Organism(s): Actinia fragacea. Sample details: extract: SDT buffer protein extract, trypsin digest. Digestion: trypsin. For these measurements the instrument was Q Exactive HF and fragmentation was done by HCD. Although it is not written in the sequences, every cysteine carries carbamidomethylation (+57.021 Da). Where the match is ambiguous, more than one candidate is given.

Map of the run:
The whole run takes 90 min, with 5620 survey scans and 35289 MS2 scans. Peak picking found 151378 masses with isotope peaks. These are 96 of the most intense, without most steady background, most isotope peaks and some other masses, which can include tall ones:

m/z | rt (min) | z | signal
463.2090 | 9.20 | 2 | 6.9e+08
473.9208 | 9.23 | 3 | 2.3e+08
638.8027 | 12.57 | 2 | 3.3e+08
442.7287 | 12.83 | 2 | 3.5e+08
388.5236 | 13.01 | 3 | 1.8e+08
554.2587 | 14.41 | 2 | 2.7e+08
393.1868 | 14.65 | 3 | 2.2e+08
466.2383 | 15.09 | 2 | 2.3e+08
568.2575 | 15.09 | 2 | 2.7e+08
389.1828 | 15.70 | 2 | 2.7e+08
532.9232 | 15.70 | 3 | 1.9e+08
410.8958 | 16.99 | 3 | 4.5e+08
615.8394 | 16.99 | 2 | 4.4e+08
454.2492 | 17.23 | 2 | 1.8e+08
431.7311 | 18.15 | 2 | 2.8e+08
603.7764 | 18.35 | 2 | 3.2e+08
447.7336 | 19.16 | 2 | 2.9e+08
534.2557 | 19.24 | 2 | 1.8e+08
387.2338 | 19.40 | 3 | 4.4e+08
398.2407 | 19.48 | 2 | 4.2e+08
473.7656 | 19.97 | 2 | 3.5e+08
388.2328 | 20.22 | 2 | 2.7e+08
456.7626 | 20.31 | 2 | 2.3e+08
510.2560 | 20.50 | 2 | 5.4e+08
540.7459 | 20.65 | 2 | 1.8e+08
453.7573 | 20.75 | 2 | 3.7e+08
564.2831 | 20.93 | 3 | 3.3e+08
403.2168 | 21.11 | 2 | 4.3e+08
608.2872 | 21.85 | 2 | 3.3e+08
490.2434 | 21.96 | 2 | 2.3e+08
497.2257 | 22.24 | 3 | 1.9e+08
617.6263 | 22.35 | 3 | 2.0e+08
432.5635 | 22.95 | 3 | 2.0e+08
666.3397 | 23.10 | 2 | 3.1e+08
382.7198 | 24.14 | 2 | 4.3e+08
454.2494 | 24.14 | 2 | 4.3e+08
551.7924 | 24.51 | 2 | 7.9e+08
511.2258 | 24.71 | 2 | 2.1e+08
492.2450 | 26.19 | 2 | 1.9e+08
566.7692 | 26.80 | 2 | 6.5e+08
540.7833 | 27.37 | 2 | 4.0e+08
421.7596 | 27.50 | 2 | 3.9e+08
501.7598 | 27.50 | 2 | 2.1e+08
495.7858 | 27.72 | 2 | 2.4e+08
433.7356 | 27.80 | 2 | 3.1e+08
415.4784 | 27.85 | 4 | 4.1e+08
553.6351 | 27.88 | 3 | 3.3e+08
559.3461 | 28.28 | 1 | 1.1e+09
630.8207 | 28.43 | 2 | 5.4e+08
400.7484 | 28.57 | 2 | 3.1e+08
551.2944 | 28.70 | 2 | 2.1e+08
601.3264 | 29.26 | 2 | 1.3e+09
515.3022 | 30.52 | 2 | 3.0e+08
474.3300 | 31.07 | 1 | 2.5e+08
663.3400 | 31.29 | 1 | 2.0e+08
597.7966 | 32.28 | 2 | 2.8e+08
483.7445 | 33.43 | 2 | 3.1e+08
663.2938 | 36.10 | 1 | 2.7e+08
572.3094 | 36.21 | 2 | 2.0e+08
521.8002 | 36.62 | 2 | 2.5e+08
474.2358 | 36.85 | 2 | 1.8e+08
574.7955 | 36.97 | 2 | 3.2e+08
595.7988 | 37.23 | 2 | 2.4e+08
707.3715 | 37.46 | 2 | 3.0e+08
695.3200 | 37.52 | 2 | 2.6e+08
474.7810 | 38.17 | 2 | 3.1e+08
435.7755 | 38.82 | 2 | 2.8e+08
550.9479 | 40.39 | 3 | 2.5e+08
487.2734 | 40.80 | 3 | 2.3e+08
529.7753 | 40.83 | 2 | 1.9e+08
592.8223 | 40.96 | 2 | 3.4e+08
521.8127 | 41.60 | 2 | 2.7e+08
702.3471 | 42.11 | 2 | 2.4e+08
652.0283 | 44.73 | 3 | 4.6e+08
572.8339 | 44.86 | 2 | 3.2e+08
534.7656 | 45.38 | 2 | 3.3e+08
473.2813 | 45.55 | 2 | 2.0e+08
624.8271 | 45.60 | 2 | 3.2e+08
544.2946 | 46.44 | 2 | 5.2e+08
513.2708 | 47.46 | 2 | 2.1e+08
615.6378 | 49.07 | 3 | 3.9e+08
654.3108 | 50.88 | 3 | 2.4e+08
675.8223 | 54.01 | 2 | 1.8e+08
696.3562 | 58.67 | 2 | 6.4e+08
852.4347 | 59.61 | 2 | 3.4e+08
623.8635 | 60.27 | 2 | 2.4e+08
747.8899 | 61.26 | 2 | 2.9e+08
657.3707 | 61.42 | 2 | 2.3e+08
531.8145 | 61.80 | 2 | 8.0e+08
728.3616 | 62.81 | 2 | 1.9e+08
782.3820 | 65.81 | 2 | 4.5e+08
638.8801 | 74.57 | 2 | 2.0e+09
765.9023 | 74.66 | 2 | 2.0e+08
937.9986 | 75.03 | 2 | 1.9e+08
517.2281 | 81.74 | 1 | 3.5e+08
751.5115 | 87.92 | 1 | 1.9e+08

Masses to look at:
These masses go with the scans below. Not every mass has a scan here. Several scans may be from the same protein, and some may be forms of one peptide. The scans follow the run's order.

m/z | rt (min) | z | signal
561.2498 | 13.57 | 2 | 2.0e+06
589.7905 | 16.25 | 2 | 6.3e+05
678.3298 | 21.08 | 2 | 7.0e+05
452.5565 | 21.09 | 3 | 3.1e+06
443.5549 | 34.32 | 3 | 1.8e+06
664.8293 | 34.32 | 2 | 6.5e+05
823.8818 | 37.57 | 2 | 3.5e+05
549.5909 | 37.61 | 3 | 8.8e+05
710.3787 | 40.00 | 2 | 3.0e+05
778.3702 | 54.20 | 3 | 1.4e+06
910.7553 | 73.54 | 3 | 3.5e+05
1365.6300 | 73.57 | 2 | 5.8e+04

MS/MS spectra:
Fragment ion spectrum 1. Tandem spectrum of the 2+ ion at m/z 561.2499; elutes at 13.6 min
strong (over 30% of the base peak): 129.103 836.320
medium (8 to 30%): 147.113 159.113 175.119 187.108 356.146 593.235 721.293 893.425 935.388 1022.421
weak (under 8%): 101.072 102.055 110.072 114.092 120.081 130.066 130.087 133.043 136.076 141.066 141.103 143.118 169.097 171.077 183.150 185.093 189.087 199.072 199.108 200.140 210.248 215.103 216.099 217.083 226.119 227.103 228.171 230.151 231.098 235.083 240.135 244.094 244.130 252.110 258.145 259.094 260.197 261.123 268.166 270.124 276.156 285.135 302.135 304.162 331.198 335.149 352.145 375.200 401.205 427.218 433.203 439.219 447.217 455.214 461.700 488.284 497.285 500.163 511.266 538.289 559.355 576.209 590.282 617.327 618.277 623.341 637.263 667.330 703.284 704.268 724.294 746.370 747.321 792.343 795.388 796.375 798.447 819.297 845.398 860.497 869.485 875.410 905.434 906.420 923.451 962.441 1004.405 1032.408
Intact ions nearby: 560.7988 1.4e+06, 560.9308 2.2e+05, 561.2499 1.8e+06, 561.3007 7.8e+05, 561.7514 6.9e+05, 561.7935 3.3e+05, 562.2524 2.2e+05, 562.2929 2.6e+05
Peak labels: 175.119 is y(1)+ | 304.162 is y(2)+ | 433.203 is y(3)+ | 593.235 is y(4)+ | 721.293 is y(5)+ | 836.320 is y(6)+ | 935.388 is y(7)+ | 1022.421 is y(8)+ | 187.108 is b(2)+ | 401.205 is b(4)+ | 576.209 is y(4)-NH3+ | 703.284 is y(5)-H2O+ | 704.268 is y(5)-NH3+ | 352.145 is y(5)-H2O++ | 819.297 is y(6)-NH3+ | 1004.405 is y(8)-H2O+ | 169.097 is b(2)-H2O+ | 268.166 is b(3)-H2O+ | 159.113 is a(2)+ | 302.135 is int. SVD | 101.072 is Q immonium | 102.055 is E immonium | 133.043 is C(cam) immonium
Shortlist:
1. VSVDQCEER, 0.99

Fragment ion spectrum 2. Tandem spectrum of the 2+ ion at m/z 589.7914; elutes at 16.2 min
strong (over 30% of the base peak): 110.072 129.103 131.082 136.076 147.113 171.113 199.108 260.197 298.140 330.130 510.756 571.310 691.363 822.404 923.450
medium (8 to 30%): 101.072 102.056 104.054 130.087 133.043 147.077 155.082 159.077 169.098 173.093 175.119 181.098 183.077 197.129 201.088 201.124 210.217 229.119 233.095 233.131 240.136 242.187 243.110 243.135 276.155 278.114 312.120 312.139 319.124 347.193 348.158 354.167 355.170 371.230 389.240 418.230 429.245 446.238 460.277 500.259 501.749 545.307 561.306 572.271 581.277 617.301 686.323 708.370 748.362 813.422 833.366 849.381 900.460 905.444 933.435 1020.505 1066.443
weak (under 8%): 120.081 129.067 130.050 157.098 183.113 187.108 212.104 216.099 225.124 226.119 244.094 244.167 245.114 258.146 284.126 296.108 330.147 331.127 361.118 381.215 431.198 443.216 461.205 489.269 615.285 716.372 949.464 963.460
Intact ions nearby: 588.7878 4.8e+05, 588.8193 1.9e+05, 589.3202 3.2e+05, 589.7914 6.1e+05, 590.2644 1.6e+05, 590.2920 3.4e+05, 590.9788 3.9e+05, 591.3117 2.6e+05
Peak labels: 147.113 is y(1)+ | 276.155 is y(2)+ | 347.193 is y(3)+ | 418.230 is y(4)+ | 489.269 is y(5)+ | 691.363 is y(7)+ | 822.404 is y(8)+ | 923.450 is y(9)+ | 1020.505 is y(10)+ | 510.756 is y(10)++ | 159.077 is b(2)+ | 129.103 is y(1)-H2O+ | 130.087 is y(1)-NH3+ | 258.146 is y(2)-H2O+ | 905.444 is y(9)-H2O+ | 501.749 is y(10)-H2O++ | 131.082 is a(2)+ | 581.277 is precursor-NH3++ | 312.139 is int. PTM-H2O | 330.147 is int. PTM | 431.198 is int. PTMT | 102.056 is E immonium | 104.054 is M immonium
Shortlist:
1. SAPTMTTAAAEK, 0.99

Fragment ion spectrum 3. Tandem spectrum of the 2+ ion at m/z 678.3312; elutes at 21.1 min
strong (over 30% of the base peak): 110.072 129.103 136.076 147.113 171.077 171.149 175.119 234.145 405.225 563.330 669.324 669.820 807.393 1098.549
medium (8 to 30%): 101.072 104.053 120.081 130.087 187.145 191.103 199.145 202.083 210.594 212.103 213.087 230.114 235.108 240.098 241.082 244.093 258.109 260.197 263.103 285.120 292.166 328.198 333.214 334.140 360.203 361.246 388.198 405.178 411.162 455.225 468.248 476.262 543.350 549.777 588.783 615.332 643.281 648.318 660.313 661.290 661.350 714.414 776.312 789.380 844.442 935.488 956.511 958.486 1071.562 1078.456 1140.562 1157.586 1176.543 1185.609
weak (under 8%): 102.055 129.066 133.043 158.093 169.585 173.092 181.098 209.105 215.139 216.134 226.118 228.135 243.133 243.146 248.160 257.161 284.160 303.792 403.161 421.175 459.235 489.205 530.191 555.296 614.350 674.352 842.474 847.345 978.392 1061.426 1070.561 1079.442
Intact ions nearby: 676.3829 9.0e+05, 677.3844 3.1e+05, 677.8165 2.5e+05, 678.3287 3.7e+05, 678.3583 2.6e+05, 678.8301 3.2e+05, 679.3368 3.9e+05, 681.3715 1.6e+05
Peak labels: 147.113 is y(1)+ | 260.197 is y(2)+ | 361.246 is y(3)+ | 807.393 is y(7)+ | 935.488 is y(8)+ | 468.248 is y(8)++ | 1098.549 is y(9)+ | 549.777 is y(9)++ | 258.109 is b(2)+ | 421.175 is b(3)+ | 129.103 is y(1)-H2O+ | 130.087 is y(1)-NH3+ | 789.380 is y(7)-H2O+ | 240.098 is b(2)-H2O+ | 241.082 is b(2)-NH3+ | 403.161 is b(3)-H2O+ | 661.290 is b(5)-NH3+ | 776.312 is b(6)-NH3+ | 847.345 is b(7)-NH3+ | 978.392 is b(8)-NH3+ | 489.205 is b(8)-H2O++ | 1078.456 is b(9)-H2O+ | 1079.442 is b(9)-NH3+ | 101.072 is a(1)+ | 230.114 is a(2)+ | 669.324 is precursor-H2O++ | 669.820 is precursor-NH3++ | 102.055 is E immonium | 104.053 is M immonium | 136.076 is Y immonium
Shortlist:
1. QEYKEDAMTLK, 0.99

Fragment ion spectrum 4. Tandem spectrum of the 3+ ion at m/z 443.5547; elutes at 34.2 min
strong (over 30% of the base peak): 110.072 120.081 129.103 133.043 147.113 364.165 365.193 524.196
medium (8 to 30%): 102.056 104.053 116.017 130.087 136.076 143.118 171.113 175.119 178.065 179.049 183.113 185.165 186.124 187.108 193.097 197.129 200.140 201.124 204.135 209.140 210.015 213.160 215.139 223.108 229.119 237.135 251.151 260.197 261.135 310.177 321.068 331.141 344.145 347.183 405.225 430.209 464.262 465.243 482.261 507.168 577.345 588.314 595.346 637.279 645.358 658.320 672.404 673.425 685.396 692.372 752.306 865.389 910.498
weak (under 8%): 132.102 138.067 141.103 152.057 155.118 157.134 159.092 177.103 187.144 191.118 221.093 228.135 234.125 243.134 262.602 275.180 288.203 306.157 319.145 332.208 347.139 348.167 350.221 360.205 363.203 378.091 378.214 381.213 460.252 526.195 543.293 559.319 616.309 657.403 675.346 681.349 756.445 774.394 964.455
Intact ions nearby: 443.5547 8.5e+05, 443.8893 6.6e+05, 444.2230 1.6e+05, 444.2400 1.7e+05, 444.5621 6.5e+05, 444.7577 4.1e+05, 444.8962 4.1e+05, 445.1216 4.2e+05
Peak labels: 147.113 is y(1)+ | 204.135 is y(2)+ | 364.165 is y(3)+ | 524.196 is y(4)+ | 262.602 is y(4)++ | 637.279 is y(5)+ | 319.145 is y(5)++ | 752.306 is y(6)+ | 865.389 is y(7)+ | 964.455 is y(8)+ | 228.135 is b(2)+ | 365.193 is b(3)+ | 464.262 is b(4)+ | 577.345 is b(5)+ | 692.372 is b(6)+ | 129.103 is y(1)-H2O+ | 130.087 is y(1)-NH3+ | 186.124 is y(2)-H2O+ | 187.108 is y(2)-NH3+ | 347.139 is y(3)-NH3+ | 507.168 is y(4)-NH3+ | 347.183 is b(3)-H2O+ | 348.167 is b(3)-NH3+ | 675.346 is b(6)-NH3+ | 200.140 is a(2)+ | 350.221 is int. IHV | 378.091 is int. CCG | 465.243 is int. HVLD | 110.072 is H immonium | 133.043 is C(cam) immonium
Shortlist:
1. NIHVLDLCCGK, 0.99

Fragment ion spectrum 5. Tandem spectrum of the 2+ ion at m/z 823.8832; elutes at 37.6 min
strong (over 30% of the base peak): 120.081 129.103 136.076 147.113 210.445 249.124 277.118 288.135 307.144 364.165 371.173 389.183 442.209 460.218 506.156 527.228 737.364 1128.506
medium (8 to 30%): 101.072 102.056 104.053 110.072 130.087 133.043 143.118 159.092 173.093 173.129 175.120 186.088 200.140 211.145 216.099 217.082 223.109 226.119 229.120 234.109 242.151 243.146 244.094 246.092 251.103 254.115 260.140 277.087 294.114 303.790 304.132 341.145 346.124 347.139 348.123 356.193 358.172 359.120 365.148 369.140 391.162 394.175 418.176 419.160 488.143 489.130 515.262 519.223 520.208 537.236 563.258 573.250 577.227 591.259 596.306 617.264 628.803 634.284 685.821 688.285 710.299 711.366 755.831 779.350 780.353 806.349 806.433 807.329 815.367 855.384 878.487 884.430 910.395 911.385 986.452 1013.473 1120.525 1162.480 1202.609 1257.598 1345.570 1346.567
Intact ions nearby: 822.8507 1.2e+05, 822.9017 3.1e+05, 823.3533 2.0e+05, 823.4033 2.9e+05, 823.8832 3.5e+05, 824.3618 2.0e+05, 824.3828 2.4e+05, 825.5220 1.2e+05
Peak labels: 147.113 is y(1)+ | 307.144 is y(2)+ | 364.165 is y(3)+ | 527.228 is y(4)+ | 737.364 is y(6)+ | 884.430 is y(7)+ | 1013.473 is y(8)+ | 1128.506 is y(9)+ | 628.803 is y(10)++ | 685.821 is y(11)++ | 277.118 is b(2)+ | 391.162 is b(3)+ | 634.284 is b(5)+ | 910.395 is b(7)+ | 1120.525 is b(9)+ | 129.103 is y(1)-H2O+ | 130.087 is y(1)-NH3+ | 347.139 is y(3)-NH3+ | 249.124 is a(2)+ | 815.367 is precursor-NH3++ | 358.172 is int. NKD | 591.259 is int. PLYGC | 102.056 is E immonium | 120.081 is F immonium | 133.043 is C(cam) immonium | 136.076 is Y immonium
Shortlist:
1. FENKDEFPLYGCK, 0.99

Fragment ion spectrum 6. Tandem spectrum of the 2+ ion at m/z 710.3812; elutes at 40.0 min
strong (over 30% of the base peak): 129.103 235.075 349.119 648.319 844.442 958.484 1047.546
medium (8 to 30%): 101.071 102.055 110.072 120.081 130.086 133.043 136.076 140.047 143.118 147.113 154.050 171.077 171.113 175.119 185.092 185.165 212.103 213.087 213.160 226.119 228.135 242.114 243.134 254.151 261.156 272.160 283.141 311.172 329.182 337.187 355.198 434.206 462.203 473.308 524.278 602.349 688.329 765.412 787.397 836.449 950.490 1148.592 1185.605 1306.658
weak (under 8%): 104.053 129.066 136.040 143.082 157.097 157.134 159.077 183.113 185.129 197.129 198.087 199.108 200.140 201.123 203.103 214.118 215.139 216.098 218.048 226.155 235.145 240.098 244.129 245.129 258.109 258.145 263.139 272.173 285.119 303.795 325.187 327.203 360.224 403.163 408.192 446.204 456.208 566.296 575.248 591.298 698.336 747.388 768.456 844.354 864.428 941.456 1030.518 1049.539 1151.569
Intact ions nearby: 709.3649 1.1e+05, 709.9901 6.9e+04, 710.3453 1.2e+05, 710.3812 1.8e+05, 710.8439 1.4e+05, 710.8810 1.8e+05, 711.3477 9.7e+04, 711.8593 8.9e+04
Peak labels: 147.113 is y(1)+ | 261.156 is y(2)+ | 360.224 is y(3)+ | 473.308 is y(4)+ | 602.349 is y(5)+ | 765.412 is y(6)+ | 836.449 is y(7)+ | 950.490 is y(8)+ | 1047.546 is y(9)+ | 524.278 is y(9)++ | 1148.592 is y(10)+ | 1306.658 is y(12)+ | 171.113 is b(2)+ | 272.160 is b(3)+ | 129.103 is y(1)-H2O+ | 130.086 is y(1)-NH3+ | 244.129 is y(2)-NH3+ | 1030.518 is y(9)-NH3+ | 254.151 is b(3)-H2O+ | 355.198 is b(4)-H2O+ | 566.296 is b(6)-H2O+ | 143.118 is a(2)+ | 283.141 is int. PNA | 327.203 is int. LVN | 446.204 is int. PNAY | 575.248 is int. PNAYE | 688.329 is int. PNAYEL | 102.055 is E immonium | 136.076 is Y immonium
Shortlist:
1. IGTTPNAYELVNK, 0.99

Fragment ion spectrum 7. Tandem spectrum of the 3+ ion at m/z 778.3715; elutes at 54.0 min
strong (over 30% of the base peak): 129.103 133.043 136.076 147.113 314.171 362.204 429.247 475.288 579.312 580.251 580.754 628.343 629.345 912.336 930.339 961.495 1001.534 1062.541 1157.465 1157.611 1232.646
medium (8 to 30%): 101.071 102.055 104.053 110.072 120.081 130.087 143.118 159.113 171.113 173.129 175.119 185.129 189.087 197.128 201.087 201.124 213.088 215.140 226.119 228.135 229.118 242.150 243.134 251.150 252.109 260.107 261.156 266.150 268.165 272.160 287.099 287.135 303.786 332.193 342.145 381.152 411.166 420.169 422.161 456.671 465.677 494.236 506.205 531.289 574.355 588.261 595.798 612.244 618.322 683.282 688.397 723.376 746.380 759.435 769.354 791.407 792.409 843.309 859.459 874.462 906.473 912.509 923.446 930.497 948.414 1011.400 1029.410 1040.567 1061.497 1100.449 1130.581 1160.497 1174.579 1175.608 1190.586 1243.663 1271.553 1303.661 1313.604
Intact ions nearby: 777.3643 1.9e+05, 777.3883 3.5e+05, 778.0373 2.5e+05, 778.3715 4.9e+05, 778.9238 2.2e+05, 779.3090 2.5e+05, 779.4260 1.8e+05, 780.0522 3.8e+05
Peak labels: 147.113 is y(1)+ | 261.156 is y(2)+ | 362.204 is y(3)+ | 475.288 is y(4)+ | 574.355 is y(5)+ | 688.397 is y(6)+ | 759.435 is y(7)+ | 874.462 is y(8)+ | 961.495 is y(9)+ | 1062.541 is y(10)+ | 1232.646 is y(12)+ | 251.150 is b(2)+ | 612.244 is b(5)+ | 683.282 is b(6)+ | 342.145 is b(6)++ | 843.309 is b(7)+ | 422.161 is b(7)++ | 930.339 is b(8)+ | 465.677 is b(8)++ | 1029.410 is b(9)+ | 1100.449 is b(10)+ | 1157.465 is b(11)+ | 129.103 is y(1)-H2O+ | 130.087 is y(1)-NH3+ | 1157.611 is y(11)-H2O+ | 579.312 is y(11)-H2O++ | 912.336 is b(8)-H2O+ | 456.671 is b(8)-H2O++ | 1011.400 is b(9)-H2O+ | 506.205 is b(9)-H2O++ | 143.118 is int. VA-CO | 171.113 is int. VA | 189.087 is int. TS | 197.128 is int. IT-H2O | 215.140 is int. IT | 228.135 is int. VAG | 242.150 is int. AGI | 272.160 is int. GIT | 104.053 is M immonium | 110.072 is H immonium | 133.043 is C(cam) immonium
Shortlist:
1. LHDDMACSVAGITSDANVLTNK selected as M+1, 0.99

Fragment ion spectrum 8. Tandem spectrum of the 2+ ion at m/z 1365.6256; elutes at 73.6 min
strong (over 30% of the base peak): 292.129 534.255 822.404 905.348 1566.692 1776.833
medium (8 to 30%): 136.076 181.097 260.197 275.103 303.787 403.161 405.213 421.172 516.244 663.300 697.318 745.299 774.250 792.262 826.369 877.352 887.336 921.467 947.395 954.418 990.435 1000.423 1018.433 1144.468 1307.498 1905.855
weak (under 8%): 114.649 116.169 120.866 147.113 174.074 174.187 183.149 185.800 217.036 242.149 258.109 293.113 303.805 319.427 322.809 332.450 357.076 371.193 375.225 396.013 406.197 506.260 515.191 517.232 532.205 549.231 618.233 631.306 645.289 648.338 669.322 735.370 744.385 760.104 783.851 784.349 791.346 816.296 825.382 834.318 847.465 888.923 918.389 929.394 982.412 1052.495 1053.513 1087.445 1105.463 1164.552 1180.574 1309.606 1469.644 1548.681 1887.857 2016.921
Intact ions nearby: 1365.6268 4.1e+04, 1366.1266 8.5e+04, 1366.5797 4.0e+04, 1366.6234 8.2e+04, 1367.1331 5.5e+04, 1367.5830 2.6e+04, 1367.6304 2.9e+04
Peak labels: 147.113 is y(1)+ | 260.197 is y(2)+ | 375.225 is y(3)+ | 648.338 is y(5)+ | 735.370 is y(6)+ | 822.404 is y(7)+ | 921.467 is y(8)+ | 1180.574 is y(10)+ | 1309.606 is y(11)+ | 1469.644 is y(12)+ | 1566.692 is y(13)+ | 783.851 is y(13)++ | 1776.833 is y(15)+ | 888.923 is y(15)++ | 1905.855 is y(16)+ | 292.129 is b(2)+ | 405.213 is b(3)+ | 534.255 is b(4)+ | 697.318 is b(5)+ | 825.382 is b(6)+ | 954.418 is b(7)+ | 1164.552 is b(9)+ | 631.306 is y(5)-NH3+ | 1548.681 is y(13)-H2O+ | 1887.857 is y(16)-H2O+ | 2016.921 is y(17)-NH3+ | 275.103 is b(2)-NH3+ | 516.244 is b(4)-H2O+ | 517.232 is b(4)-NH3+ | 506.260 is a(4)+ | 669.322 is a(5)+ | 242.149 is int. QL | 258.109 is int. QE | 293.113 is int. EY | 371.193 is int. QLE | 403.161 is int. EYQ-H2O | 406.197 is int. LEY | 421.172 is int. EYQ | 515.191 is int. PCEQ | 745.299 is int. PCEQMV | 136.076 is Y immonium | 784.349 is y(13)++ iso1
Shortlist:
1. YQLEYQEPIPCEQMVSSLCDLK, 0.99

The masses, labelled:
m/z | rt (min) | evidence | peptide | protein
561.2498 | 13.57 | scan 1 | VSVDQCEER | mRNA (guanine-N(7))-methyltransferase (A0A6P8HIP5)
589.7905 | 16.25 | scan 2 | SAPTMTTAAAEK | mRNA (guanine-N(7))-methyltransferase (A0A6P8HIP5)
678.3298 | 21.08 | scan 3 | QEYKEDAMTLK | Proteasome subunit alpha type (A0A6P8HWG9)
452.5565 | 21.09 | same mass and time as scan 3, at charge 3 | QEYKEDAMTLK | Proteasome subunit alpha type (A0A6P8HWG9)
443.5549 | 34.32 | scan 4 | NIHVLDLCCGK | mRNA (guanine-N(7))-methyltransferase (A0A6P8HIP5)
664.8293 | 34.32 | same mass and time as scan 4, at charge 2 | NIHVLDLCCGK | mRNA (guanine-N(7))-methyltransferase (A0A6P8HIP5)
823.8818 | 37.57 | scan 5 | FENKDEFPLYGCK | mRNA (guanine-N(7))-methyltransferase (A0A6P8HIP5)
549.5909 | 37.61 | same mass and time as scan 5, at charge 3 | FENKDEFPLYGCK | mRNA (guanine-N(7))-methyltransferase (A0A6P8HIP5)
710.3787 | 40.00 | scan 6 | IGTTPNAYELVNK | mRNA (guanine-N(7))-methyltransferase (A0A6P8HIP5)
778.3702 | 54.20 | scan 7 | LHDDMACSVAGITSDANVLTNK selected as M+1 | Proteasome subunit alpha type (A0A6P8HWG9)
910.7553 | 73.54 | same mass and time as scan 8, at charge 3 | YQLEYQEPIPCEQMVSSLCDLK | Proteasome subunit alpha type (A0A6P8HWG9)
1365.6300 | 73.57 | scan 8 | YQLEYQEPIPCEQMVSSLCDLK | Proteasome subunit alpha type (A0A6P8HWG9)

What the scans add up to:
- Scans 1, 2, 4, 5 and 6: 5 peptides of mRNA (guanine-N(7))-methyltransferase (LOC116289651, A0A6P8HIP5, Actinia tenebrosa). These scans cover residues 127-137, 160-168, 248-260, 278-290 and 491-502 of its 548 residues.
- Scans 3, 7 and 8: 3 peptides of Proteasome subunit alpha type (LOC116295882, A0A6P8HWG9, Actinia tenebrosa). These scans cover residues 68-89, 97-118 and 177-187 of its 255 residues.